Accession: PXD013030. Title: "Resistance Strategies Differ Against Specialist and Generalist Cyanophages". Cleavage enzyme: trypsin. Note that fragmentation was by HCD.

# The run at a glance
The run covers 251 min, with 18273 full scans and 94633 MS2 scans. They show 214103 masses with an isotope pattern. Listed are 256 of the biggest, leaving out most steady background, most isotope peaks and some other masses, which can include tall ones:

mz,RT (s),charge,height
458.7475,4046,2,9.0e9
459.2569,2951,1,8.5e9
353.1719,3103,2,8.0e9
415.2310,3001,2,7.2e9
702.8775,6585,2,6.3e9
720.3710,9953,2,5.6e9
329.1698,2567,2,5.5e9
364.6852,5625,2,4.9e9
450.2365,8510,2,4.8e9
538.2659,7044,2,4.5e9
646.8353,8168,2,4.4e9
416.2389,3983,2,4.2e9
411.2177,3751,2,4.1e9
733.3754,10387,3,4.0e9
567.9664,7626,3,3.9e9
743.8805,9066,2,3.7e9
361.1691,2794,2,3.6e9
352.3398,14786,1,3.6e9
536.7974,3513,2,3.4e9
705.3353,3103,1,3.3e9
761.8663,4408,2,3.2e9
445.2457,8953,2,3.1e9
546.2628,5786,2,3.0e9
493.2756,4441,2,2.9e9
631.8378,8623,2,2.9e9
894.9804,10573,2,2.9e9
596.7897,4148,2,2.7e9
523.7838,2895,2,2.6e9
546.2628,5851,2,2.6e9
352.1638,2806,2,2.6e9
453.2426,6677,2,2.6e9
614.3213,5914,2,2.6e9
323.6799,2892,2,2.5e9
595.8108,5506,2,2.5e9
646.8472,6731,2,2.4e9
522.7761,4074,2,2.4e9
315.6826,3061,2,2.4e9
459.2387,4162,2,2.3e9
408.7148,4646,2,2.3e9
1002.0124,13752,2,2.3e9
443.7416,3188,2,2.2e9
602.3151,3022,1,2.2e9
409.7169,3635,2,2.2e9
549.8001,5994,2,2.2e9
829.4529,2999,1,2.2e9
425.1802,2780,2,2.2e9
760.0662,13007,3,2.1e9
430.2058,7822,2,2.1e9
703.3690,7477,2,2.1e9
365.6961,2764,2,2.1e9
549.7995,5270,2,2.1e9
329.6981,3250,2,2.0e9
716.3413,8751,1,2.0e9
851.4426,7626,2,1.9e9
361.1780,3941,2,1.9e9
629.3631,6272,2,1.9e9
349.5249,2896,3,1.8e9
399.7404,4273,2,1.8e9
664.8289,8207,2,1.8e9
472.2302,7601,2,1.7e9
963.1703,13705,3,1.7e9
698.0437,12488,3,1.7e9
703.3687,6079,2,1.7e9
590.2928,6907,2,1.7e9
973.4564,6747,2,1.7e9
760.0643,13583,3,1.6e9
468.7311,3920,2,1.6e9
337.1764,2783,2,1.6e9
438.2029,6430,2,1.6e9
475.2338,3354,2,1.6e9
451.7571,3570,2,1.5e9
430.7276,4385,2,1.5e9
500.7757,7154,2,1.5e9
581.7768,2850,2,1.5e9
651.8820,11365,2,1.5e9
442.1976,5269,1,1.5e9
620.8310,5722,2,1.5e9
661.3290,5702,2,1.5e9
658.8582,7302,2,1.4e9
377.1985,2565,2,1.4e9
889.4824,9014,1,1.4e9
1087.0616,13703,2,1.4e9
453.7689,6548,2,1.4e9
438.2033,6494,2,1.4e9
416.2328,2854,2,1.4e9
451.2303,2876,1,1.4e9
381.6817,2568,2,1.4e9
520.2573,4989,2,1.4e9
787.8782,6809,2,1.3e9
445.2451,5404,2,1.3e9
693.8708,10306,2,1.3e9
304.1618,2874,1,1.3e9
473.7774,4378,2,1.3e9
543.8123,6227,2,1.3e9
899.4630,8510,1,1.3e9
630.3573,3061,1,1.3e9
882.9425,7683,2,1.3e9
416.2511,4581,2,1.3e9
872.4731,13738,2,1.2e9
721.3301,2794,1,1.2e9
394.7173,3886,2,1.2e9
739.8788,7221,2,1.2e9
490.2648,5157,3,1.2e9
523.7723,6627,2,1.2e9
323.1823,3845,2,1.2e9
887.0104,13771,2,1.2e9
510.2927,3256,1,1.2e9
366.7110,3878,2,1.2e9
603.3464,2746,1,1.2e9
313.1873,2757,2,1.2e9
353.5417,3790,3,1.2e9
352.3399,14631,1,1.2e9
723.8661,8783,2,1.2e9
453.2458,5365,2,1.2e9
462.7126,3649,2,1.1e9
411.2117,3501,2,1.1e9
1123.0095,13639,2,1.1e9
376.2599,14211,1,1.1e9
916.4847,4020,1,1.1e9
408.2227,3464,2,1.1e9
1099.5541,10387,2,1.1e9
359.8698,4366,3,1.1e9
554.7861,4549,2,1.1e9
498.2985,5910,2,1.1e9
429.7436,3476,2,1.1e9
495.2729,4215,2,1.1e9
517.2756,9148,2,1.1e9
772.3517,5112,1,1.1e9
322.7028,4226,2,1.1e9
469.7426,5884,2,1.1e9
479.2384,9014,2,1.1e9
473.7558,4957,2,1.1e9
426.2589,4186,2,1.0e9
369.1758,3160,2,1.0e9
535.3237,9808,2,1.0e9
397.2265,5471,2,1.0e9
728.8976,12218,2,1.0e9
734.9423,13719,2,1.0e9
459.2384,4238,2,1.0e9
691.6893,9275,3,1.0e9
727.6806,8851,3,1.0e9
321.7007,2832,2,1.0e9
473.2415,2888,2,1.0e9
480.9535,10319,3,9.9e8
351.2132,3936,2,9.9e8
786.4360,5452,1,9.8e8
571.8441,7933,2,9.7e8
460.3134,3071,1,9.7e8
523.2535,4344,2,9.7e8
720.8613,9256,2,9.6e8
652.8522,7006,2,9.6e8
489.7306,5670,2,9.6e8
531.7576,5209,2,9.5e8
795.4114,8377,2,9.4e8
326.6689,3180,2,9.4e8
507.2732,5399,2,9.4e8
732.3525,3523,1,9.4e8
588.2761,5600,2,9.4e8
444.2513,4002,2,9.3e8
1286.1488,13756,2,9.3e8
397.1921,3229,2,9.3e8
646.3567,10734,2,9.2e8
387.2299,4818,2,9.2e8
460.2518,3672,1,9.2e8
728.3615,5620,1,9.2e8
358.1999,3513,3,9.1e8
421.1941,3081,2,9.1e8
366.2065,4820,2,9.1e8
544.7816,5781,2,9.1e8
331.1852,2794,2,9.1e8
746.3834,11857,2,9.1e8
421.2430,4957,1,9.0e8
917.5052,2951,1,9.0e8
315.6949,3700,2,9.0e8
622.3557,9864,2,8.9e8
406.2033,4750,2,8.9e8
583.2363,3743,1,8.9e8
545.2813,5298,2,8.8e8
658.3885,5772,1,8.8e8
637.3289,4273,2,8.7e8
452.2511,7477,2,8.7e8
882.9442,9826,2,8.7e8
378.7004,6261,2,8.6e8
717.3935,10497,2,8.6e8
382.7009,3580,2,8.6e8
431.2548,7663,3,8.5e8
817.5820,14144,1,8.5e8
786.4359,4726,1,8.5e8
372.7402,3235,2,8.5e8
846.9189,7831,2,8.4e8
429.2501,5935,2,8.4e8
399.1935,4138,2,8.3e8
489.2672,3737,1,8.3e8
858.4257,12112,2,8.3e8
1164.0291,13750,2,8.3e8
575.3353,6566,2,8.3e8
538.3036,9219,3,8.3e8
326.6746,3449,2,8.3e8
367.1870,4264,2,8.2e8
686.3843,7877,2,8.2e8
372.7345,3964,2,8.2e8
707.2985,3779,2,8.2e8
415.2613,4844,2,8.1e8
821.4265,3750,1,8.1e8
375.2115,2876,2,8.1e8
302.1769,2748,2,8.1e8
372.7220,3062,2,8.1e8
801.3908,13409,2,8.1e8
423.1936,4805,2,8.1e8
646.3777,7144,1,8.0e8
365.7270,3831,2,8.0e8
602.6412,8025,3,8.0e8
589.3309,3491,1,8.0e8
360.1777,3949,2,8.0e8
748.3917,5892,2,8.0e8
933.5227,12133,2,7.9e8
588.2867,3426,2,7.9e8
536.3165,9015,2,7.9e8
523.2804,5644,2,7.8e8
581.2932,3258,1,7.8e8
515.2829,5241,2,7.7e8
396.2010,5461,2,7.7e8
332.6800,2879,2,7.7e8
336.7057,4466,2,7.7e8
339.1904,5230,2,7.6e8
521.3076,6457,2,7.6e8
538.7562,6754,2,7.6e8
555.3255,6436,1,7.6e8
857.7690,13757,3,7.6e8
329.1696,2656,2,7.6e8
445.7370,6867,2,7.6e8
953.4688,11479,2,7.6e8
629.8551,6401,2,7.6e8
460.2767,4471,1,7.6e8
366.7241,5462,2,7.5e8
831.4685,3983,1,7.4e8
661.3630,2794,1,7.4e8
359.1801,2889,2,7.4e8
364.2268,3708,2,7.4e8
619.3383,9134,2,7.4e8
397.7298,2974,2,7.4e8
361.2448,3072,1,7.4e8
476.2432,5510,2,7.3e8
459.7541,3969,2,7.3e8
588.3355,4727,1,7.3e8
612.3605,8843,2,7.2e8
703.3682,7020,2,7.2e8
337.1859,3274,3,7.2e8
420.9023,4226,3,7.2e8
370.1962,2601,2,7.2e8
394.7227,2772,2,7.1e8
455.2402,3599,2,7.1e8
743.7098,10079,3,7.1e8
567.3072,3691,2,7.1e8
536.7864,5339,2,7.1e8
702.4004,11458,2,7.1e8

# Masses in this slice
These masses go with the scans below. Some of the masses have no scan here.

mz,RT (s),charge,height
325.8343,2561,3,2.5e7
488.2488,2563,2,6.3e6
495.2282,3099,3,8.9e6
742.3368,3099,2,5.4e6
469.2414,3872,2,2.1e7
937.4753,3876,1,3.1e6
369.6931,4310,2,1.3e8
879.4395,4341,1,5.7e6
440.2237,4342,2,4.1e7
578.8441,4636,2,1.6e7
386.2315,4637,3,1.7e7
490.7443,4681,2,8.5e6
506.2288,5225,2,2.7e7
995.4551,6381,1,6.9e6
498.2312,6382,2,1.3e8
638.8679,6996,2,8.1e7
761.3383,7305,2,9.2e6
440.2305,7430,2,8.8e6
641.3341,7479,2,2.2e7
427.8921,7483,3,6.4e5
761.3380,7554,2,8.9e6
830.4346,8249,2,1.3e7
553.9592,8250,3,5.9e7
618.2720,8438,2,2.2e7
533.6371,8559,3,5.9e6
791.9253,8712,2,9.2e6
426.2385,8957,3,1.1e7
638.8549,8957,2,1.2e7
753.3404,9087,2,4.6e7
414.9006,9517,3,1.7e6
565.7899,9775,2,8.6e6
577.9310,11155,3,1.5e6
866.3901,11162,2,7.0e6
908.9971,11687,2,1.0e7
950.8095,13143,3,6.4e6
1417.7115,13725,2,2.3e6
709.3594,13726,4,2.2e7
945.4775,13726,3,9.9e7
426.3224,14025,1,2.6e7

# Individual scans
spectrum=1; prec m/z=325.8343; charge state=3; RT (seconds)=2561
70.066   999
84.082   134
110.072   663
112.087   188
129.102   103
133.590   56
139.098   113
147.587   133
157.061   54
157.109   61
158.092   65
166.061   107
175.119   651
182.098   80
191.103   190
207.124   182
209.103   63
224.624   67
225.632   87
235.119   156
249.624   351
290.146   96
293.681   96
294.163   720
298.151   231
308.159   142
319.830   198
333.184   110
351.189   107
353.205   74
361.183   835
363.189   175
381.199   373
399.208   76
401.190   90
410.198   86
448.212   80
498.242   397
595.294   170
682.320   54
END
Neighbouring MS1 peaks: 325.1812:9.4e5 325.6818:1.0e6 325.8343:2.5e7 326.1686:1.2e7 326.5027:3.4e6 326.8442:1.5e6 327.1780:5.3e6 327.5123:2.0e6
Peak identities: 175.119 y_1 +R; 290.146 y_2 +D; 361.183 y_3 +A; 498.242 y_4 +H; 249.624 y_4(2+); 595.294 y_5 +P; 298.151 y_5(2+); 682.320 y_6 +S; 410.198 y_7(2+) +H; 147.587 b_2(2+) +RH; 381.199 b_3 +S; 191.103 b_3(2+); 308.159 b_5(2+) +PH; 401.190 b_7(2+) +AD; 157.109 y_1-H2O; 158.092 y_1-NH3; 363.189 b_3-H2O; 182.098 b_3-H2O(2+); 353.205 a_3; 319.830 precursor-H2O(3+); 207.124 internal PH-CO; 209.103 internal HA; 235.119 internal PH; 70.066 immonium P; 110.072 immonium H; 112.087 immonium R-NH3
First choice: RHSPHADR
Probability correct: 99%
Not ruled out: none found

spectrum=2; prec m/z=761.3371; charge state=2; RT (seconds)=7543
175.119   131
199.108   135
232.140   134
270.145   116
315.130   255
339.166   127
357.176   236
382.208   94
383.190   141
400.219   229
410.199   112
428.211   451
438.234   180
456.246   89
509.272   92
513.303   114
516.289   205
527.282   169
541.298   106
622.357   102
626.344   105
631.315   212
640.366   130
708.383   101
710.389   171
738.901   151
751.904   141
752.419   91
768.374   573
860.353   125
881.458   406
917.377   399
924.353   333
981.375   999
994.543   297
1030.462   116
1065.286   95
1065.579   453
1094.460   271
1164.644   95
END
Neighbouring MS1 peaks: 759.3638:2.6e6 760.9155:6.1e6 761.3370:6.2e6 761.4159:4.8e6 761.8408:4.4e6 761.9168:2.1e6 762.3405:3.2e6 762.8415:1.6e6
Peak identities: 175.119 y_1 +R; 232.140 y_2 +G; 924.353 y_8; 981.375 y_9 +G; 1094.460 y_10 +I; 315.130 b_4; 428.211 b_5 +L; 541.298 b_6 +I; 860.353 y_8-CH4SO; 917.377 y_9-CH4SO; 1030.462 y_10-CH4SO; 410.199 b_5-H2O; 400.219 a_5; 513.303 a_6; 357.176 internal GADL
First choice: AGADLIGPSDM[Oxidation]MDGR
Probability correct: 45%
Not ruled out: AGADLIGPSDMM[Oxidation]DGR 40%
Positional isomers that this scan does not fully resolve.

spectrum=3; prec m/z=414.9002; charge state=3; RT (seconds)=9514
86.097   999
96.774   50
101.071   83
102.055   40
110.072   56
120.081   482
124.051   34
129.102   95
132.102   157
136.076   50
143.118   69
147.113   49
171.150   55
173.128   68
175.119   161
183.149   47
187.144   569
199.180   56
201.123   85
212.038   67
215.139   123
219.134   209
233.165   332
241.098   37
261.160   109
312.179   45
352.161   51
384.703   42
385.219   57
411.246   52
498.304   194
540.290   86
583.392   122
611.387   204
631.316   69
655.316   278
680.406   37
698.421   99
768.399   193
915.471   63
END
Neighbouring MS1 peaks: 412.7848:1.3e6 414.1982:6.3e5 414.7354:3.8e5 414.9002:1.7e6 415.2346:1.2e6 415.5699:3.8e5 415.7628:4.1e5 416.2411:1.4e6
Peak identities: 175.119 y_1 +R; 312.179 y_2 +H; 411.246 y_3 +V; 540.290 y_4 +E; 655.316 y_5 +D; 768.399 y_6 +I; 384.703 y_6(2+); 915.471 y_7 +F; 215.139 b_2 +TI; 187.144 a_2; 233.165 internal LF-CO; 261.160 internal LF; 86.097 immonium L/I; 102.055 immonium E; 110.072 immonium H; 120.081 immonium F
First choice: TILFIDEVHR
Probability correct: 99%
Not ruled out: none found

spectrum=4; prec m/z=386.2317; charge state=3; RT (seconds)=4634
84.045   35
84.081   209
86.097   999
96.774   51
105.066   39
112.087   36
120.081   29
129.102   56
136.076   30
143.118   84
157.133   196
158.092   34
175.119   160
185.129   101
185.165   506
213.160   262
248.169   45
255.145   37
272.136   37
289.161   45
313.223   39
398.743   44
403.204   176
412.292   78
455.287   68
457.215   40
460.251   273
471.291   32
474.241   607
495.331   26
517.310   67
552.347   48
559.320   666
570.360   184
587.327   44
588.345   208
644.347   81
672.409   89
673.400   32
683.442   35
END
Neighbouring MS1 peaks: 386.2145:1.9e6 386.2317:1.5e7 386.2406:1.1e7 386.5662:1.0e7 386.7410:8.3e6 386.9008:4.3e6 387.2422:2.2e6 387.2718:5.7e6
Peak identities: 175.119 y_1 +R; 289.161 y_2 +N; 403.204 y_3 +N; 474.241 y_4 +A; 587.327 y_5 +I; 644.347 y_6 +G; 313.223 b_3 +KAL; 412.292 b_4 +V; 570.360 b_6 +TG; 683.442 b_7 +I; 158.092 y_1-NH3; 272.136 y_2-NH3; 457.215 y_4-NH3; 495.331 b_5-H2O; 248.169 b_5-H2O(2+); 552.347 b_6-H2O; 157.133 internal AL-CO; 185.129 internal AL; 185.165 internal LV-CO; 213.160 internal LV; 84.081 immonium K-NH3; 86.097 immonium L/I; 112.087 immonium R-NH3
First choice: KALVTGIANNR
Probability correct: 99%
Not ruled out: none found

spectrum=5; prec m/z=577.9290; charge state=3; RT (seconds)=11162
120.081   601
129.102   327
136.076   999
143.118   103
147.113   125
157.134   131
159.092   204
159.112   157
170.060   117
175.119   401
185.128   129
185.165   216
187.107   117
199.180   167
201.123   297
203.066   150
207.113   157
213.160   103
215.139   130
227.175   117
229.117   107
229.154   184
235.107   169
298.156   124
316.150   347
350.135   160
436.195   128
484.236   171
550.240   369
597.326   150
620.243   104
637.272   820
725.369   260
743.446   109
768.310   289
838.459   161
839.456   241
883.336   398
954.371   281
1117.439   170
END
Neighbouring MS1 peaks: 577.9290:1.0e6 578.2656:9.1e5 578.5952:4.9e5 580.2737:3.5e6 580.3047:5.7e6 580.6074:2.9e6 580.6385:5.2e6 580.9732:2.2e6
Peak identities: 175.119 y_1 +R; 436.195 y_3 +TC[Carbamidomethyl]; 550.240 y_4 +N; 637.272 y_5 +S; 768.310 y_6 +M; 883.336 y_7 +D; 954.371 y_8 +A; 1117.439 y_9 +Y; 203.066 b_2 +SD; 316.150 b_3 +L; 620.243 y_5-NH3; 597.326 b_6-H2O; 159.112 internal SV-CO; 187.107 internal SV; 199.180 internal LL-CO; 201.123 internal LS; 207.113 internal YA-CO; 227.175 internal LL; 229.117 internal DL; 235.107 internal YA; 350.135 internal YAD; 136.076 immonium Y
First choice: SDLLSVYADMSNTC[Carbamidomethyl]R
Probability correct: 99%
Not ruled out: none found

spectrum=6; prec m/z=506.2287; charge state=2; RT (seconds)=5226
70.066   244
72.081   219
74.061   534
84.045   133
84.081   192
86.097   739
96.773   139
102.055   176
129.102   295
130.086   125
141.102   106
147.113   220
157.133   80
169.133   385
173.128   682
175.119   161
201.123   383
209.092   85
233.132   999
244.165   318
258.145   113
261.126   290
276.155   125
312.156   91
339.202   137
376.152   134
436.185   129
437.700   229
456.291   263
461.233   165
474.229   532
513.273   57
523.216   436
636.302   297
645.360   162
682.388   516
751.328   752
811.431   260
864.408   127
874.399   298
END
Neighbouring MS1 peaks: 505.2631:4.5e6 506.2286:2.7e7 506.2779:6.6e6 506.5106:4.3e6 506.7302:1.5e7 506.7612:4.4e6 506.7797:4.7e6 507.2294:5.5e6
Peak identities: 147.113 y_1 +K; 276.155 y_2 +E; 436.185 y_3 +C[Carbamidomethyl]; 523.216 y_4 +S; 636.302 y_5 +L; 751.328 y_6 +D; 864.408 y_7 +L; 261.126 b_2 +M[Oxidation]L; 376.152 b_3 +D; 129.102 y_1-H2O; 130.086 y_1-NH3; 258.145 y_2-H2O; 312.156 b_3-CH4SO; 233.132 a_2; 474.229 precursor-CH4SO(2+); 84.045 immonium E-H2O; 84.081 immonium K-NH3; 86.097 immonium L/I; 102.055 immonium E
First choice: M[Oxidation]LDLSC[Carbamidomethyl]EK
Probability correct: 99%
Not ruled out: none found

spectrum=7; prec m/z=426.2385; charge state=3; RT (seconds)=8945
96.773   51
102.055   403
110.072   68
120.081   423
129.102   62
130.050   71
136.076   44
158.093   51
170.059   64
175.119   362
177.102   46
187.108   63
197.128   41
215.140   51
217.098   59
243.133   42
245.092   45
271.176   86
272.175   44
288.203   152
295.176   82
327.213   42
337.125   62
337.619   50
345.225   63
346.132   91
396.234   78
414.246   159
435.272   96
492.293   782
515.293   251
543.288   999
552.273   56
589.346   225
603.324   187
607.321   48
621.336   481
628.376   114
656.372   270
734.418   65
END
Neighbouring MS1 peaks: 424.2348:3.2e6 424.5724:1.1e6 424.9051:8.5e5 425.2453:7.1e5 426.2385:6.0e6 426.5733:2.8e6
Peak identities: 175.119 y_1 +R; 288.203 y_2 +I; 435.272 y_3 +F; 492.293 y_4 +G; 621.336 y_5 +E; 734.418 y_6 +L; 327.213 b_3 +RIG; 543.288 b_5 +TD; 656.372 b_6 +L; 158.093 y_1-NH3; 271.176 y_2-NH3; 603.324 y_5-H2O; 515.293 a_5; 628.376 a_6; 215.140 internal LE-CO; 243.133 internal LE; 102.055 immonium E; 120.081 immonium F
First choice: RIGTDLEGFIR
Probability correct: 99%
Not ruled out: none found

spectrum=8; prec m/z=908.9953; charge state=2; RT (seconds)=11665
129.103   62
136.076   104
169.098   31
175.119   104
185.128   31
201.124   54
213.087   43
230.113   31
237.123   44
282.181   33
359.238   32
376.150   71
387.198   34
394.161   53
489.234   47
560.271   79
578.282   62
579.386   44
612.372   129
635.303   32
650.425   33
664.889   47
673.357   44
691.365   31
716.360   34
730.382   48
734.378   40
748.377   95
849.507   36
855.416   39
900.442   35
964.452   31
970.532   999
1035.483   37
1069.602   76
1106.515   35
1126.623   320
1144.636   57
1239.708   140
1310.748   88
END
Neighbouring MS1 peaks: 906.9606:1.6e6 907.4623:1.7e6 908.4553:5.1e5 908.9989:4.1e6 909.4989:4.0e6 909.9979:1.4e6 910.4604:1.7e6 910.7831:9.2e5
Peak identities: none
First choice: no peptide assigned

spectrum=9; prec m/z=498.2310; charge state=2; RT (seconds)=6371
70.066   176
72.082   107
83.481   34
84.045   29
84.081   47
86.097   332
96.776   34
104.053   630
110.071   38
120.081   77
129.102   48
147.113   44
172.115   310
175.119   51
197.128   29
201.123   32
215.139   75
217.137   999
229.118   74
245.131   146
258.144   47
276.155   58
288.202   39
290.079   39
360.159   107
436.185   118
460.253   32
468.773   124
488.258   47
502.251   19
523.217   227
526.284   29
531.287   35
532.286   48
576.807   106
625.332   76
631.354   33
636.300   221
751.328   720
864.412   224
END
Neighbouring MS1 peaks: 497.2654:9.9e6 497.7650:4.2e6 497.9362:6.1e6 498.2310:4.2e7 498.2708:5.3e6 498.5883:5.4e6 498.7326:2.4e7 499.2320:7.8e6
Compared with scan 6, the neutral mass is about 16.00 Da lighter. Shared peaks include that scan's y_1, y_2, y_3, y_4, y_5, y_6 and y_7. Shifted by that mass: that scan's b_2 to 245.131, b_3 to 360.159.
Peak identities: 147.113 y_1 +K; 276.155 y_2 +E; 436.185 y_3 +C[Carbamidomethyl]; 523.217 y_4 +S; 636.300 y_5 +L; 751.328 y_6 +D; 864.412 y_7 +L; 245.131 b_2 +ML; 360.159 b_3 +D; 129.102 y_1-H2O; 258.144 y_2-H2O; 217.137 a_2; 201.123 internal LS; 229.118 internal LD; 290.079 internal C[Carbamidomethyl]E; 84.045 immonium E-H2O; 84.081 immonium K-NH3; 86.097 immonium L/I; 104.053 immonium M
First choice: MLDLSC[Carbamidomethyl]EK
Probability correct: 99%
Not ruled out: none found

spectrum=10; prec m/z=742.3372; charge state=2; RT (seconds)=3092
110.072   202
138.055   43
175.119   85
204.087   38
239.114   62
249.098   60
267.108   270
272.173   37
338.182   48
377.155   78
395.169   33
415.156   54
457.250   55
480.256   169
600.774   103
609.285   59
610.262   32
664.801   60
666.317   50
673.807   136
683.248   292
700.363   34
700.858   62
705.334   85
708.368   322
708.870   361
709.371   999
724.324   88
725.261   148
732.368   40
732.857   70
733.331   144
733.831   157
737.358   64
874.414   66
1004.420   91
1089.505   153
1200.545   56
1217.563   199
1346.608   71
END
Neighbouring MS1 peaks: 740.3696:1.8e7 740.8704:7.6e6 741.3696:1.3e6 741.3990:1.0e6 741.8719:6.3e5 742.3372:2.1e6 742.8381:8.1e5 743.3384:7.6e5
Peak identities: 175.119 y_1 +R; 480.256 y_4 +AYA; 666.317 y_6 +AD; 737.358 y_7 +A; 874.414 y_8 +H; 1089.505 y_11 +GGT; 1217.563 y_12 +Q; 609.285 y_12(2+); 1346.608 y_13 +E; 673.807 y_13(2+); 267.108 b_2 +HE; 395.169 b_3 +Q; 610.262 b_6 +GGT; 1004.420 b_10; 1200.545 y_12-NH3; 600.774 y_12-NH3(2+); 664.801 y_13-H2O(2+); 249.098 b_2-H2O; 377.155 b_3-H2O; 239.114 a_2; 733.331 precursor-H2O(2+); 110.072 immonium H; 733.831 precursor-H2O(2+) iso1
First choice: HEQGGTHAADAYAR
Probability correct: 99%
Not ruled out: none found

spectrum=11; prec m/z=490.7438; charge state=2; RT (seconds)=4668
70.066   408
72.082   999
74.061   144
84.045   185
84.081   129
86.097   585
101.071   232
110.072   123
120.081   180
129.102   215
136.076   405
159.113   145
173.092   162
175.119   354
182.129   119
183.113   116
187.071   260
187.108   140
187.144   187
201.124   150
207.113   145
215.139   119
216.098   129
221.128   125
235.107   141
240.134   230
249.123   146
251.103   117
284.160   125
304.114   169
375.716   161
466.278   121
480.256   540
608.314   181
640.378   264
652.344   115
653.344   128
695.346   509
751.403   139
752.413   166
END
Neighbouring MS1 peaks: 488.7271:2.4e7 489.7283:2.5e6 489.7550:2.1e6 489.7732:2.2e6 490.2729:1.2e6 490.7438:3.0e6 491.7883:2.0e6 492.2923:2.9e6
Peak identities: 175.119 y_1 +R; 480.256 y_4 +GFT; 608.314 y_5 +Q; 695.346 y_6 +S; 187.071 b_2 +EG; 72.082 immonium V; 74.061 immonium T; 84.045 immonium E-H2O; 101.071 immonium Q; 120.081 immonium F
First choice: EGVSQGFTR
Probability correct: 99%
Not ruled out: none found

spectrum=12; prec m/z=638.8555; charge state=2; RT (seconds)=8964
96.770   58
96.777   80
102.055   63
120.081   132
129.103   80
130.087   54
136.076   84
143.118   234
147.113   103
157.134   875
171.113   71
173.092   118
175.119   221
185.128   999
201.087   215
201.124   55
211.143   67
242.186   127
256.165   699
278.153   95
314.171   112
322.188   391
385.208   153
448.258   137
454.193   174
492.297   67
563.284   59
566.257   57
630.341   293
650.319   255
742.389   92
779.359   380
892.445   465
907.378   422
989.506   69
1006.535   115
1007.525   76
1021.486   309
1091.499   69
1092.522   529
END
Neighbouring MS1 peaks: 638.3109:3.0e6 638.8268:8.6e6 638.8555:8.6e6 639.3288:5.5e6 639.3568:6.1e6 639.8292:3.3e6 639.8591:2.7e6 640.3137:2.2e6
Peak identities: 175.119 y_1 +R; 492.297 y_4 +GFI; 1007.525 y_9; 989.506 b_9; 630.341 precursor-NH3(2+); 102.055 immonium E; 120.081 immonium F
First choice: RIGTDLEGFIR
Probability correct: 90%
Not ruled out: none found
Probable second peptide in the scan: ALAELESDGLMK (2+), giving 147.113 y_1; 185.128 b_2; 256.165 b_3; 278.153 y_2; 385.208 b_4; 448.258 y_4; 563.284 y_5; 650.319 y_6; 779.359 y_7; 892.445 y_8; 1021.486 y_9; 1092.522 y_10

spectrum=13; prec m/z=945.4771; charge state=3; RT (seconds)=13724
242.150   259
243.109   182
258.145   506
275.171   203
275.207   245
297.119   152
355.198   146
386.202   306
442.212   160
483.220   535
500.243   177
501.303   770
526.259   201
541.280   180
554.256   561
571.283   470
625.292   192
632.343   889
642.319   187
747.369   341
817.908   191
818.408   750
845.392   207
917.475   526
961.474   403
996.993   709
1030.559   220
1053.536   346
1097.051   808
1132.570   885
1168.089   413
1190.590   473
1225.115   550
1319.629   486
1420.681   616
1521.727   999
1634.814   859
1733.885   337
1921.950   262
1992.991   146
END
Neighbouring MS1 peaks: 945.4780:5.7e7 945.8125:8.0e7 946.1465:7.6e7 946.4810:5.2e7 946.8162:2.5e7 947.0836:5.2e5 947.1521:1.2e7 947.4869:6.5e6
Peak identities: 275.207 y_2 +KK; 501.303 y_4 +PE; 632.343 y_5 +M; 747.369 y_6 +D; 818.408 y_7 +A; 917.475 y_8 +V; 1030.559 y_9 +I; 1190.590 y_10 +C[Carbamidomethyl]; 1319.629 y_11 +E; 1420.681 y_12 +T; 1521.727 y_13 +T; 1634.814 y_14 +L; 817.908 y_14(2+); 1733.885 y_15 +V; 1921.950 y_17 +GM; 961.474 y_17(2+); 1992.991 y_18 +A; 996.993 y_18(2+); 1053.536 y_19(2+) +I; 1097.051 y_20(2+) +S; 1132.570 y_21(2+) +A; 1168.089 y_22(2+) +A; 1225.115 y_23(2+) +N; 258.145 b_3 +SGL; 386.202 b_4 +Q; 500.243 b_5 +N; 571.283 b_6 +A; 642.319 b_7 +A; 242.150 y_4-H2O(2+); 483.220 b_5-NH3; 554.256 b_6-NH3; 625.292 b_7-NH3; 243.109 internal QN; 355.198 internal PEK
First choice: SGLQNAASIAGMVLTTEC[Carbamidomethyl]IVADMPEKK
Probability correct: 99%
Not ruled out: none found

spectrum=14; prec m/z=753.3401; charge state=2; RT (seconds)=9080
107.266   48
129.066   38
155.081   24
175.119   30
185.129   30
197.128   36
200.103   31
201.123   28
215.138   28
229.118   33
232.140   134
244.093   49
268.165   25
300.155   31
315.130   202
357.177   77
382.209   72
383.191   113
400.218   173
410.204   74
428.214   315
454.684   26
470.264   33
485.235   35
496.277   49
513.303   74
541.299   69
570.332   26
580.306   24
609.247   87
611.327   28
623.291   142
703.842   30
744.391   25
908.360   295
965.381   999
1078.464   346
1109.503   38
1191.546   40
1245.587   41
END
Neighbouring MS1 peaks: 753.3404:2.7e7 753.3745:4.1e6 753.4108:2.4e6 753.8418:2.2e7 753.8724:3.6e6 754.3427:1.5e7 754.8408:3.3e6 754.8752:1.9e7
Peak identities: 175.119 y_1 +R; 232.140 y_2 +G; 609.247 y_5 +MMD; 908.360 y_8 +PSD; 454.684 y_8(2+); 965.381 y_9 +G; 1078.464 y_10 +I; 1191.546 y_11 +L; 129.066 b_2 +AG; 200.103 b_3 +A; 315.130 b_4 +D; 428.214 b_5 +L; 541.299 b_6 +I; 410.204 b_5-H2O; 580.306 b_7-H2O; 400.218 a_5; 513.303 a_6; 155.081 internal GP; 201.123 internal DL-CO; 229.118 internal DL; 244.093 internal GAD; 268.165 internal IGP; 300.155 internal ADL; 357.177 internal GADL
First choice: AGADLIGPSDMMDGR
Probability correct: 99%
Not ruled out: none found

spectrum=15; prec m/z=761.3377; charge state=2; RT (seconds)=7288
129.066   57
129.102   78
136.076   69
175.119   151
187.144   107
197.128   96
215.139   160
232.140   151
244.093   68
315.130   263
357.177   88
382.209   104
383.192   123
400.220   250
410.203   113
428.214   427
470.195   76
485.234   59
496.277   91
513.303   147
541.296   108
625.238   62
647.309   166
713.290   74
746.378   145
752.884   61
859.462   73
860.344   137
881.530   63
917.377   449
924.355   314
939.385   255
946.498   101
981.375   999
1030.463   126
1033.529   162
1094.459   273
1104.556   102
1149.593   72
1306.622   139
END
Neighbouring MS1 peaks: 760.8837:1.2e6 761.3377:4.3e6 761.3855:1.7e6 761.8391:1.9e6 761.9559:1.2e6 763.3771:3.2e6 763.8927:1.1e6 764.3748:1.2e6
Relative to scan 14, this peptide measures about 16.00 Da heavier. Shared peaks include scan 14's b_2, b_4, b_5, b_6, y_1 and y_2. Moved by the same mass: that scan's y_5 to 625.238, y_8 to 924.355, y_9 to 981.375, y_10 to 1094.459.
Peak identities: 175.119 y_1 +R; 232.140 y_2 +G; 625.238 y_5 +MM[Oxidation]D; 924.355 y_8 +PSD; 981.375 y_9 +G; 1094.459 y_10 +I; 129.066 b_2 +AG; 315.130 b_4 +AD; 428.214 b_5 +L; 541.296 b_6 +I; 917.377 y_9-CH4SO; 1030.463 y_10-CH4SO; 410.203 b_5-H2O; 400.220 a_5; 513.303 a_6; 244.093 internal GAD; 357.177 internal GADL
First choice: AGADLIGPSDMM[Oxidation]DGR
Probability correct: 50%
Not ruled out: AGADLIGPSDM[Oxidation]MDGR 45%
Positional isomers that this scan does not fully resolve.

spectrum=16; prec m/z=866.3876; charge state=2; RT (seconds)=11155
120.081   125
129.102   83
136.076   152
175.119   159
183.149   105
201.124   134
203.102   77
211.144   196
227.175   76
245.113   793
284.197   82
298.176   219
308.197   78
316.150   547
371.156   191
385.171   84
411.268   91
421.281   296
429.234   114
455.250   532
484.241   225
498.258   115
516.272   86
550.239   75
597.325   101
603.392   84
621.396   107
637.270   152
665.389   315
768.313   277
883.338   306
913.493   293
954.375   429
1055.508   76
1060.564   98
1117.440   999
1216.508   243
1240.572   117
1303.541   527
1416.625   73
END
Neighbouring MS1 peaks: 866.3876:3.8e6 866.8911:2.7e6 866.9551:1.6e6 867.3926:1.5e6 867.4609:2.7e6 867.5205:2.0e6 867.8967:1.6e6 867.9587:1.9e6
Same neutral mass as scan 5, at another charge and at about the same time. The peaks in common include scan 5's b_3, y_1, y_4, y_5, y_6, y_7, y_8 and y_9.
Peak identities: 175.119 y_1 +R; 550.239 y_4 +NTC[Carbamidomethyl]; 637.270 y_5 +S; 768.313 y_6 +M; 883.338 y_7 +D; 954.375 y_8 +A; 1117.440 y_9 +Y; 1216.508 y_10 +V; 1303.541 y_11 +S; 1416.625 y_12 +L; 316.150 b_3 +SDL; 429.234 b_4 +L; 516.272 b_5 +S; 498.258 b_5-H2O; 597.325 b_6-H2O; 201.124 internal LS; 227.175 internal LL; 136.076 immonium Y
First choice: SDLLSVYADMSNTC[Carbamidomethyl]R
Probability correct: 98%
Not ruled out: none found

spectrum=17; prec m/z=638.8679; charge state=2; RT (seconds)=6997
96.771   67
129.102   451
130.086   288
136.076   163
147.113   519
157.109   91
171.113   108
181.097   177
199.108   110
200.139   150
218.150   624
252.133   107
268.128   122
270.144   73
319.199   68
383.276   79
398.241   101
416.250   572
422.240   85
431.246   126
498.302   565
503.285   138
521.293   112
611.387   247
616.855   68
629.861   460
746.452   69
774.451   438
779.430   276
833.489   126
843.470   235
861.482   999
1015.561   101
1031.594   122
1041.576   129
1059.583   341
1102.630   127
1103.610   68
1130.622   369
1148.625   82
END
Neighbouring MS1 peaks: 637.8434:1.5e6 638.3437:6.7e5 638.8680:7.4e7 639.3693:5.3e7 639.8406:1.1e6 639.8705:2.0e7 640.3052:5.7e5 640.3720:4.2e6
Peak identities: 147.113 y_1 +K; 218.150 y_2 +A; 383.276 b_3 +RIL; 611.387 b_5 +ID; 1059.583 b_9; 1130.622 b_10 +A; 129.102 y_1-H2O; 130.086 y_1-NH3; 200.139 y_2-H2O; 1041.576 b_9-H2O; 521.293 b_9-H2O(2+); 1031.594 a_9; 1102.630 a_10; 629.861 precursor-H2O(2+); 136.076 immonium Y
First choice: RILIDGYDIAK
Probability correct: 45%
Not ruled out: RILDIGYDIAK 30%
These differ by one swap of neighbours.

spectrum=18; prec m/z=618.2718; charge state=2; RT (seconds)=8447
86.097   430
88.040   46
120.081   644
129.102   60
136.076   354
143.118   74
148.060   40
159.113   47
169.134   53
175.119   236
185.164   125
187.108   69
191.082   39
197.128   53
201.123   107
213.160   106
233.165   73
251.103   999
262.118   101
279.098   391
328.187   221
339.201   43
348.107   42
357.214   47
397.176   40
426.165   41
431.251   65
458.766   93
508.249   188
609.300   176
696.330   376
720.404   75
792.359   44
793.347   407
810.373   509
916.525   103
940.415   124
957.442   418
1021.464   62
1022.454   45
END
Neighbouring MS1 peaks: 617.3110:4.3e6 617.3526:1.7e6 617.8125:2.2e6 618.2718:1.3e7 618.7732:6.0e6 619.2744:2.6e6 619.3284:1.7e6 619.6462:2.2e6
Peak identities: none
First choice: no reliable match

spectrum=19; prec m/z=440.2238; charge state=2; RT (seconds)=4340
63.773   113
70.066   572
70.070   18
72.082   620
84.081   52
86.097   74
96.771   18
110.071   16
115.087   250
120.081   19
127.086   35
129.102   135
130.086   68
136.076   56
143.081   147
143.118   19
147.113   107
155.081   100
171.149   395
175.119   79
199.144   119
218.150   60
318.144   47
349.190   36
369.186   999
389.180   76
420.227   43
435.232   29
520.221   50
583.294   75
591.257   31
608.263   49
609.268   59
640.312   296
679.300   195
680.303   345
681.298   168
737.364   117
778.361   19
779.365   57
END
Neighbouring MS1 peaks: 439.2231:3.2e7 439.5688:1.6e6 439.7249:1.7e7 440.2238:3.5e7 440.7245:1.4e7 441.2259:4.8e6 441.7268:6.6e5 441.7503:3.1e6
Peak identities: 147.113 y_1 +K; 218.150 y_2 +A; 349.190 y_3 +M; 420.227 y_4 +A; 583.294 y_5 +Y; 640.312 y_6 +G; 737.364 y_7 +P; 369.186 y_7(2+); 143.081 b_2 +AA; 129.102 y_1-H2O; 130.086 y_1-NH3; 115.087 a_2; 127.086 internal PG-CO; 155.081 internal PG; 318.144 internal PGY; 389.180 internal APGY; 520.221 internal PGYAM; 591.257 internal PGYAMA; 70.066 immonium P; 84.081 immonium K-NH3; 136.076 immonium Y
First choice: AAPGYAMAK
Probability correct: 99%
Not ruled out: none found

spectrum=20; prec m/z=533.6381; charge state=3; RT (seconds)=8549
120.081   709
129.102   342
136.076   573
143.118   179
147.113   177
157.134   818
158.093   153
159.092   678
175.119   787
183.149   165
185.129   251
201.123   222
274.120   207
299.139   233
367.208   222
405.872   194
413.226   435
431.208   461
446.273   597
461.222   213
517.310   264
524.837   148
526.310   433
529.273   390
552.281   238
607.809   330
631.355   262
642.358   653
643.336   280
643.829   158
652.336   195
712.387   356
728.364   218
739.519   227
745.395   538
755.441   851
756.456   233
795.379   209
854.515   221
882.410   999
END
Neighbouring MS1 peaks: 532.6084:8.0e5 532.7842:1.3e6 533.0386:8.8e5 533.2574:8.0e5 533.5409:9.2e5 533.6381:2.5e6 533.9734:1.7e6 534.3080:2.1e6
Peak identities: 175.119 y_1 +R; 446.273 y_4 +GIT; 517.310 y_5 +A; 631.355 y_6 +N; 745.395 y_7 +N; 642.358 b_6; 755.441 b_7 +L; 854.515 b_8 +V; 158.093 y_1-NH3; 728.364 y_7-NH3
First choice: SGRLD[Methyl]VLVNNAGITR
Probability correct: 30%
Not ruled out: SGR[Methyl]LDVLVNNAGITR 5%
Positional isomers that this scan does not fully resolve.

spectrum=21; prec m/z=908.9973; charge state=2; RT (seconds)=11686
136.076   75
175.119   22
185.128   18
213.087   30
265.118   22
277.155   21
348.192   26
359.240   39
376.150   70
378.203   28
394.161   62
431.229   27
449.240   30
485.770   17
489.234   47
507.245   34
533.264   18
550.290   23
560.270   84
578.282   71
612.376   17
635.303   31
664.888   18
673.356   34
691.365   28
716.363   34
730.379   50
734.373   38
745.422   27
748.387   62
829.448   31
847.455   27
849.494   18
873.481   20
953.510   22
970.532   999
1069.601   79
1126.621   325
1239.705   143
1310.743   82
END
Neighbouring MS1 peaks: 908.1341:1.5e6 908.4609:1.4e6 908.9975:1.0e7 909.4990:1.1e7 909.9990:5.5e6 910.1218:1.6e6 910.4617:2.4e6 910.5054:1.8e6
Peak identities: 175.119 y_1 +R; 745.422 y_7; 873.481 y_9 +GA; 970.532 y_10 +P; 485.770 y_10(2+); 1069.601 y_11 +V; 1126.621 y_12 +G; 1239.705 y_13 +L; 1310.743 y_14 +A; 394.161 b_3 +ETY; 507.245 b_4 +L; 578.282 b_5 +A; 691.365 b_6 +L; 748.387 b_7 +G; 847.455 b_8 +V; 953.510 y_10-NH3; 213.087 b_2-H2O; 376.150 b_3-H2O; 489.234 b_4-H2O; 560.270 b_5-H2O; 673.356 b_6-H2O; 730.379 b_7-H2O; 829.448 b_8-H2O; 550.290 a_5; 185.128 internal LA; 265.118 internal TY; 277.155 internal YL; 348.192 internal YLA; 378.203 internal TYL; 449.240 internal TYLA; 136.076 immonium Y
First choice: ETYLALGVPGASVAE[Methyl]GIR
Probability correct: 75%
Not ruled out: ETYLALGVPGASVAEGIR[Methyl] 5%
Positional isomers that this scan does not fully resolve.

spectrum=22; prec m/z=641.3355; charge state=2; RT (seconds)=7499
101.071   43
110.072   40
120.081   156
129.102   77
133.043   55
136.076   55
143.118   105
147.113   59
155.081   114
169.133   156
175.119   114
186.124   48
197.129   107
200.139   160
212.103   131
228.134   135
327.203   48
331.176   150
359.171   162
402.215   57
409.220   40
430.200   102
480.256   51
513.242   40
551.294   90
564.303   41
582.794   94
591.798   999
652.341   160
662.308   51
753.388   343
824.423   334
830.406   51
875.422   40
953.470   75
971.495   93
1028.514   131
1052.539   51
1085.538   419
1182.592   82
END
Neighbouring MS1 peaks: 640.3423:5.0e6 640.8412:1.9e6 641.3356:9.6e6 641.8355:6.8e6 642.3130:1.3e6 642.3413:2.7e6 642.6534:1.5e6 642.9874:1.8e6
Peak identities: 175.119 y_1 +R; 409.220 y_3 +AY; 480.256 y_4 +A; 551.294 y_5 +A; 652.341 y_6 +T; 753.388 y_7 +T; 824.423 y_8 +A; 971.495 y_9 +F; 1028.514 y_10 +G; 1085.538 y_11 +G; 1182.592 y_12 +P; 591.798 y_12(2+); 197.129 b_2 +VP; 582.794 y_12-H2O(2+); 169.133 a_2; 155.081 internal PG; 212.103 internal PGG; 359.171 internal PGGF; 120.081 immonium F; 136.076 immonium Y
First choice: VPGGFATTAAAYR
Probability correct: 99%
Not ruled out: none found

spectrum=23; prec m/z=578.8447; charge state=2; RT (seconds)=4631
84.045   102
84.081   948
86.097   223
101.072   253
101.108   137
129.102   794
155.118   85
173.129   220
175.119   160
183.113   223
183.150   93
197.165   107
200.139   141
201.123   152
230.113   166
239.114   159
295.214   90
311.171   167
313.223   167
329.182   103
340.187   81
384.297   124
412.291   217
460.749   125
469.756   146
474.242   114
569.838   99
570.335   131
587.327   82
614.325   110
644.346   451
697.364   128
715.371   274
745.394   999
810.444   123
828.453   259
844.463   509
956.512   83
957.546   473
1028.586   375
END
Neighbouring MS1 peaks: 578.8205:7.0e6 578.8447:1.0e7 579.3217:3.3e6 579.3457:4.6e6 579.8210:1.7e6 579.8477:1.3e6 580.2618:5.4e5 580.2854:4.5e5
The same neutral mass as scan 4, at another charge and at about the same time. The peaks in common include scan 4's b_3, b_4, y_1, y_4, y_5 and y_6.
Peak identities: 175.119 y_1 +R; 474.242 y_4 +ANN; 587.327 y_5 +I; 644.346 y_6 +G; 745.394 y_7 +T; 844.463 y_8 +V; 957.546 y_9 +L; 1028.586 y_10 +A; 200.139 b_2 +KA; 313.223 b_3 +L; 412.291 b_4 +V; 183.113 b_2-NH3; 295.214 b_3-H2O; 101.108 a_1; 384.297 a_4; 569.838 precursor-H2O(2+); 570.335 precursor-NH3(2+); 173.129 internal VT-CO; 201.123 internal VT; 84.081 immonium K-NH3; 86.097 immonium L/I
First choice: KALVTGIANNR
Probability correct: 99%
Not ruled out: none found

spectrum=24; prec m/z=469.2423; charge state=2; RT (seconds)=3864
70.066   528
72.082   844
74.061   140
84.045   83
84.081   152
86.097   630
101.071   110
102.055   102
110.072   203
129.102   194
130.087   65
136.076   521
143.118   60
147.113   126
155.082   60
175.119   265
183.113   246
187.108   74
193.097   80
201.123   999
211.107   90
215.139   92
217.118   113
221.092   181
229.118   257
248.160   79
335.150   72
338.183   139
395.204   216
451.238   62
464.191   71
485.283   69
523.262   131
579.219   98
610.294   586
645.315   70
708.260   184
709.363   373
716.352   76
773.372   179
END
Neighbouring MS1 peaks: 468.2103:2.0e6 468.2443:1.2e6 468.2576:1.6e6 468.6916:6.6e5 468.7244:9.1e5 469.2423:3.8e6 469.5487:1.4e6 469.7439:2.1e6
Peak identities: 175.119 y_1 +R; 338.183 y_2 +Y; 395.204 y_3 +G; 523.262 y_4 +Q; 610.294 y_5 +S; 709.363 y_6 +V; 229.118 b_2 +EV; 211.107 b_2-H2O; 102.055 a_1; 201.123 a_2; 187.108 internal VS; 193.097 internal GY-CO; 221.092 internal GY; 72.082 immonium V; 84.045 immonium E-H2O; 101.071 immonium Q; 136.076 immonium Y
First choice: EVVSQGYR
Probability correct: 99%
Not ruled out: none found

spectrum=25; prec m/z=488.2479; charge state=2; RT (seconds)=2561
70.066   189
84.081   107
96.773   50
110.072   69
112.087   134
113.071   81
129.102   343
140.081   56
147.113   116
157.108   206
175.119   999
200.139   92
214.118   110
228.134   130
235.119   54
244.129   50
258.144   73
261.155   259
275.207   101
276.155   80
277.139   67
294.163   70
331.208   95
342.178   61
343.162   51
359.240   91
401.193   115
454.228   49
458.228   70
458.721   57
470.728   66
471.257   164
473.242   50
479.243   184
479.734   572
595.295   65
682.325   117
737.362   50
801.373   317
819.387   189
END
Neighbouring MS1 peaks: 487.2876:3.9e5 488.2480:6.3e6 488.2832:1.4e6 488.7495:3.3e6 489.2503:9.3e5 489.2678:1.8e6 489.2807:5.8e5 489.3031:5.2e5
The same neutral mass as scan 1, in a different charge state and at about the same time. The peaks in common include scan 1's b_7(2+), y_1, y_5 and y_6.
Peak identities: 175.119 y_1 +R; 595.295 y_5; 682.325 y_6 +S; 819.387 y_7 +H; 294.163 b_2 +RH; 801.373 b_7; 401.193 b_7(2+); 157.108 y_1-H2O; 276.155 b_2-H2O; 277.139 b_2-NH3; 479.243 precursor-H2O(2+); 479.734 precursor-NH3(2+); 235.119 internal PH; 70.066 immonium P; 110.072 immonium H; 112.087 immonium R-NH3
First choice: RHSPHADR
Probability correct: 98%
Not ruled out: none found

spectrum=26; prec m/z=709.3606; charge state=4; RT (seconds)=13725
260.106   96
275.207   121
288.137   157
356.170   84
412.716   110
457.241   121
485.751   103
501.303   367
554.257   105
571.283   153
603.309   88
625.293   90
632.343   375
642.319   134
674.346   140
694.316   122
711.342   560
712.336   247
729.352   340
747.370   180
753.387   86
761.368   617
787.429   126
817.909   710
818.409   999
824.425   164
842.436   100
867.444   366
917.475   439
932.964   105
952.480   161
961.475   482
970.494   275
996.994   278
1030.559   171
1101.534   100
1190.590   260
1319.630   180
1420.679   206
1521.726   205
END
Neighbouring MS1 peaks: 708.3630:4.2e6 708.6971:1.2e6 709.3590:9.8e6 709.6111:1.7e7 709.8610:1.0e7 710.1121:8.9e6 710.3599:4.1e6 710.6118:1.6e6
The same neutral mass as scan 13, in a different charge state and at about the same time. The peaks in common include scan 13's y_9, y_10, y_11, y_12, y_13, y_14(2+), y_17(2+) and y_18(2+).
Peak identities: 275.207 y_2 +KK; 501.303 y_4 +PE; 632.343 y_5 +M; 747.370 y_6 +D; 818.409 y_7 +A; 917.475 y_8 +V; 1030.559 y_9 +I; 1190.590 y_10 +C[Carbamidomethyl]; 1319.630 y_11 +E; 1420.679 y_12 +T; 1521.726 y_13 +T; 761.368 y_13(2+); 817.909 y_14(2+) +L; 867.444 y_15(2+) +V; 932.964 y_16(2+) +M; 961.475 y_17(2+) +G; 996.994 y_18(2+) +A; 571.283 b_6; 642.319 b_7 +A; 729.352 b_8 +S; 842.436 b_9 +I; 970.494 b_11 +AG; 1101.534 b_12 +M; 554.257 b_6-NH3; 625.293 b_7-NH3; 711.342 b_8-H2O; 824.425 b_9-H2O; 952.480 b_11-H2O; 260.106 internal AGM; 288.137 internal GMV
First choice: SGLQNAASIAGMVLTTEC[Carbamidomethyl]IVADMPEKK
Probability correct: 99%
Not ruled out: none found

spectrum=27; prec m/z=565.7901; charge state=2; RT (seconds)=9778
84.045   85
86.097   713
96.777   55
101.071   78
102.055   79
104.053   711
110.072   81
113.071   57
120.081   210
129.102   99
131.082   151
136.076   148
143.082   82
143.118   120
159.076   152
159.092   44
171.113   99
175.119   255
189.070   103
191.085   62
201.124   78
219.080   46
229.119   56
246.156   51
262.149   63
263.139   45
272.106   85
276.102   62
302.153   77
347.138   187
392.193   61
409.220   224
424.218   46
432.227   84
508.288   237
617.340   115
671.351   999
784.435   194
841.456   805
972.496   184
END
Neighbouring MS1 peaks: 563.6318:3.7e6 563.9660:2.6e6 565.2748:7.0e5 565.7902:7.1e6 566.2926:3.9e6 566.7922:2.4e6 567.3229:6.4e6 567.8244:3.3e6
Peak identities: 175.119 y_1 +R; 262.149 y_2 +S; 409.220 y_3 +F; 508.288 y_4 +V; 671.351 y_5 +Y; 784.435 y_6 +I; 841.456 y_7 +G; 972.496 y_8 +M; 159.076 b_2 +AS; 347.138 b_4 +MG; 392.193 y_3-NH3; 272.106 b_3-H2O; 131.082 a_2; 143.118 internal GI-CO; 171.113 internal GI; 189.070 internal MG; 191.085 internal SM-CO; 219.080 internal SM; 263.139 internal YV; 276.102 internal SMG; 302.153 internal MGI; 86.097 immonium L/I; 104.053 immonium M; 120.081 immonium F; 136.076 immonium Y
First choice: ASMGIYVFSR
Probability correct: 99%
Not ruled out: none found

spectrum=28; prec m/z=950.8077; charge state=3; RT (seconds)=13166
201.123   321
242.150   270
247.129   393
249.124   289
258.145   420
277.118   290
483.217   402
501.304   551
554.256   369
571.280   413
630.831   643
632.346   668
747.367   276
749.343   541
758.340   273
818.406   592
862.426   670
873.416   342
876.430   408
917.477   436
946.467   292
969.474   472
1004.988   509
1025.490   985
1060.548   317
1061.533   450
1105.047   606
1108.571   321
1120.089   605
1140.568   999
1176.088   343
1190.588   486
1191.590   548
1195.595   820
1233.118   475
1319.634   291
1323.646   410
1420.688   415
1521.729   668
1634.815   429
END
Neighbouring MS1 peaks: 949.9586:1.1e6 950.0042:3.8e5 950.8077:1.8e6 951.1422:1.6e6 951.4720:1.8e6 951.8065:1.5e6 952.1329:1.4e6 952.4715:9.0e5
Relative to scan 26, the neutral mass is about 15.99 Da heavier. Recurring here: that scan's y_5, y_6, y_7, y_8, y_10, y_11, y_12 and y_13. Shifted by that mass, divided by the ion's charge: scan 26's y_17(2+) to 969.474, y_18(2+) to 1004.988.
Peak identities: 501.304 y_4; 632.346 y_5 +M; 747.367 y_6 +D; 818.406 y_7 +A; 917.477 y_8 +V; 1190.588 y_10 +C[Carbamidomethyl]I; 1319.634 y_11 +E; 1420.688 y_12 +T; 1521.729 y_13 +T; 1634.815 y_14 +L; 969.474 y_17(2+) +GM[Oxidation]V; 1004.988 y_18(2+) +A; 1061.533 y_19(2+) +I; 1105.047 y_20(2+) +S; 1140.568 y_21(2+) +A; 1176.088 y_22(2+) +A; 1233.118 y_23(2+) +N; 258.145 b_3 +SGL; 571.280 b_6 +QNA; 242.150 y_4-H2O(2+); 1108.571 y_21-CH4SO(2+); 483.217 b_5-NH3; 554.256 b_6-NH3; 201.123 internal SI; 1191.590 y_10 iso1
First choice: SGLQNAASIAGM[Oxidation]VLTTEC[Carbamidomethyl]IVADMPEKK
Probability correct: 99%
Not ruled out: none found

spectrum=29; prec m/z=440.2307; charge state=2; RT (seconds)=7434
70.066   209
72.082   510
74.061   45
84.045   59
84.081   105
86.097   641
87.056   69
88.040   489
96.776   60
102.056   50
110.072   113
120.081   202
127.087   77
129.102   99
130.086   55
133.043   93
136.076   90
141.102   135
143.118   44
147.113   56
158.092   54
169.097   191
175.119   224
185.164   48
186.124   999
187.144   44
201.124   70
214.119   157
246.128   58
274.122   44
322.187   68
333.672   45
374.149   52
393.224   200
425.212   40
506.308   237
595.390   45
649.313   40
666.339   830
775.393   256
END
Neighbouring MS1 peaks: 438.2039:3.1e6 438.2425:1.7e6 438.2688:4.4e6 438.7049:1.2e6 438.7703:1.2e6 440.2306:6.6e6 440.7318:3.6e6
Peak identities: 175.119 y_1 +R; 322.187 y_2 +F; 393.224 y_3 +A; 506.308 y_4 +L; 666.339 y_5 +C[Carbamidomethyl]; 333.672 y_5(2+); 214.119 b_2 +NV; 374.149 b_3 +C[Carbamidomethyl]; 158.092 y_1-NH3; 649.313 y_5-NH3; 87.056 a_1; 186.124 a_2; 246.128 internal C[Carbamidomethyl]L-CO; 274.122 internal C[Carbamidomethyl]L; 72.082 immonium V; 86.097 immonium L/I; 120.081 immonium F; 133.043 immonium C(cam)
First choice: NVC[Carbamidomethyl]LAFR
Probability correct: 98%
Not ruled out: none found

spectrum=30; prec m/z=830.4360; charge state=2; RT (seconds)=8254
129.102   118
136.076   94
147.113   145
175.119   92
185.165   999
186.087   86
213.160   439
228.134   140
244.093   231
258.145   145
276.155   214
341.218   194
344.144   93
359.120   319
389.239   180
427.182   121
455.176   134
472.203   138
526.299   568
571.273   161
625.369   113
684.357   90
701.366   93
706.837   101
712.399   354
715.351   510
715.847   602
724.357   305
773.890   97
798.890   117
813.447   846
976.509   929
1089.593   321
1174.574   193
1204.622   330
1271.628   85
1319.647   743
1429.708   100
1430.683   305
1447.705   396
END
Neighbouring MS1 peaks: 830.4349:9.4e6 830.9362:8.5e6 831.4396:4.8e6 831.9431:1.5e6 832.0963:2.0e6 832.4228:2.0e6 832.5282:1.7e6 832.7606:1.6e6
Peak identities: 147.113 y_1 +K; 276.155 y_2 +E; 389.239 y_3 +I; 526.299 y_4 +H; 625.369 y_5 +V; 712.399 y_6 +S; 813.447 y_7 +T; 976.509 y_8 +Y; 1089.593 y_9 +L; 1204.622 y_10 +D; 1319.647 y_11 +D; 1447.705 y_12 +Q; 724.357 y_12(2+); 773.890 y_13(2+) +V; 213.160 b_2 +LV; 341.218 b_3 +Q; 571.273 b_5 +DD; 684.357 b_6 +L; 1271.628 b_11; 129.102 y_1-H2O; 258.145 y_2-H2O; 1429.708 y_12-H2O; 1430.683 y_12-NH3; 715.351 y_12-H2O(2+); 715.847 y_12-NH3(2+); 185.165 a_2; 228.134 internal VQ; 244.093 internal QD; 344.144 internal DDL; 359.120 internal QDD; 472.203 internal QDDL; 136.076 immonium Y
First choice: LVQDDLYTSVHIEK
Probability correct: 99%
Not ruled out: none found

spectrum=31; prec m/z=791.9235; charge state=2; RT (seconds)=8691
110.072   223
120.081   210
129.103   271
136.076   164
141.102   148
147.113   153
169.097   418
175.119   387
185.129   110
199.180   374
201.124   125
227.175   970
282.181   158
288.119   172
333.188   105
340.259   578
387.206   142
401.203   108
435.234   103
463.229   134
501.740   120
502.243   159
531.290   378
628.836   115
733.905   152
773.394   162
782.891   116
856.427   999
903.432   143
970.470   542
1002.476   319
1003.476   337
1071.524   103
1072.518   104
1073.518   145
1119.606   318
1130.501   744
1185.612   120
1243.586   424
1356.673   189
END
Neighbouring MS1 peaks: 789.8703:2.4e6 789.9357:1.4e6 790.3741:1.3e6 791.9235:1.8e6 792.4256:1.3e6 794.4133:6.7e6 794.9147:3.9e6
Peak identities: 175.119 y_1 +R; 333.188 y_3 +GT; 531.290 y_5 +PT; 856.427 y_8 +PNN; 970.470 y_9 +N; 1130.501 y_10 +C[Carbamidomethyl]; 1243.586 y_11 +I; 1356.673 y_12 +L; 227.175 b_2 +LL; 340.259 b_3 +L; 199.180 a_2; 387.206 internal LIC[Carbamidomethyl]
First choice: LLLIC[Carbamidomethyl]NPNNPTGTR
Probability correct: 50%
Not ruled out: ILLIC[Carbamidomethyl]NPNNPTGTR 50%
Mass alone cannot separate the I and L versions.

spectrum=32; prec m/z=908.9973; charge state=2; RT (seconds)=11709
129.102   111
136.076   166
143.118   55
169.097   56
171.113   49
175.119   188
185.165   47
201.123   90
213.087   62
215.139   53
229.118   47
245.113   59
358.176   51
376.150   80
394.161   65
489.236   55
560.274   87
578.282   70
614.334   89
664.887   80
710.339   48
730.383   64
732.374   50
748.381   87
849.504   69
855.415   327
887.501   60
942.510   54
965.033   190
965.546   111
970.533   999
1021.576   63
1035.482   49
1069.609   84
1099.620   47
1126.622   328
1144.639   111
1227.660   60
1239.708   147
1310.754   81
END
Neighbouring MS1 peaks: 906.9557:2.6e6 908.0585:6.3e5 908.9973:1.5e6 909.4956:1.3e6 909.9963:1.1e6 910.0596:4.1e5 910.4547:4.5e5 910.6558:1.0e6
Peak identities: 175.119 y_1 +R; 970.533 y_10; 1069.609 y_11 +V; 1126.622 y_12 +G; 1239.708 y_13 +L; 1310.754 y_14 +A; 394.161 b_3 +ETY; 578.282 b_5 +LA; 213.087 b_2-H2O; 376.150 b_3-H2O; 489.236 b_4-H2O; 560.274 b_5-H2O; 730.383 b_7-H2O; 143.118 internal LG-CO; 171.113 internal LG; 136.076 immonium Y
First choice: ETYLALGVPGASVAE[Methyl]GIR
Probability correct: 35%
Not ruled out: none found

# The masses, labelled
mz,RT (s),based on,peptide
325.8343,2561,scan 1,RHSPHADR
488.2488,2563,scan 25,RHSPHADR
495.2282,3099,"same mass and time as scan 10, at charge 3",HEQGGTHAADAYAR
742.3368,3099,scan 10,HEQGGTHAADAYAR
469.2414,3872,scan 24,EVVSQGYR
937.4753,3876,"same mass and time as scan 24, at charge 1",EVVSQGYR
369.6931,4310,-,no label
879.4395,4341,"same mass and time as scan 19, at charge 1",AAPGYAMAK
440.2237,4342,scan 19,AAPGYAMAK
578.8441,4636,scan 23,KALVTGIANNR
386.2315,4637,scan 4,KALVTGIANNR
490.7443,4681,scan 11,EGVSQGFTR
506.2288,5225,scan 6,M[Oxidation]LDLSC[Carbamidomethyl]EK
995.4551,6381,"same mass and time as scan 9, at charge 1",MLDLSC[Carbamidomethyl]EK
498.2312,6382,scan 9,MLDLSC[Carbamidomethyl]EK
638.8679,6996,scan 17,RILIDGYDIAK (only a guess)
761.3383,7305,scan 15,AGADLIGPSDMM[Oxidation]DGR (site uncertain)
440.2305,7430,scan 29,NVC[Carbamidomethyl]LAFR
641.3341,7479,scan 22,VPGGFATTAAAYR
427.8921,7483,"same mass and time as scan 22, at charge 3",VPGGFATTAAAYR
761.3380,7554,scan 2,AGADLIGPSDM[Oxidation]MDGR (site uncertain)
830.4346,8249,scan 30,LVQDDLYTSVHIEK
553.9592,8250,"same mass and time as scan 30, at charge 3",LVQDDLYTSVHIEK
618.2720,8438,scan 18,no label
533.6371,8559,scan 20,SGRLD[Methyl]VLVNNAGITR (only a guess)
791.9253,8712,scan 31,LLLIC[Carbamidomethyl]NPNNPTGTR (I or L uncertain)
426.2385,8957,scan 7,RIGTDLEGFIR
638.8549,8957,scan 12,RIGTDLEGFIR
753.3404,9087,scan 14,AGADLIGPSDMMDGR
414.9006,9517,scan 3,TILFIDEVHR
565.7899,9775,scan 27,ASMGIYVFSR
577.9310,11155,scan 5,SDLLSVYADMSNTC[Carbamidomethyl]R
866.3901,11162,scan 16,SDLLSVYADMSNTC[Carbamidomethyl]R
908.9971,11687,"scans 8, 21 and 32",ETYLALGVPGASVAE[Methyl]GIR (site uncertain)
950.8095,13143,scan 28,SGLQNAASIAGM[Oxidation]VLTTEC[Carbamidomethyl]IVADMPEKK
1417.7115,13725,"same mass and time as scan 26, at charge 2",SGLQNAASIAGMVLTTEC[Carbamidomethyl]IVADMPEKK
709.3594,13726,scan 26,SGLQNAASIAGMVLTTEC[Carbamidomethyl]IVADMPEKK
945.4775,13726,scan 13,SGLQNAASIAGMVLTTEC[Carbamidomethyl]IVADMPEKK
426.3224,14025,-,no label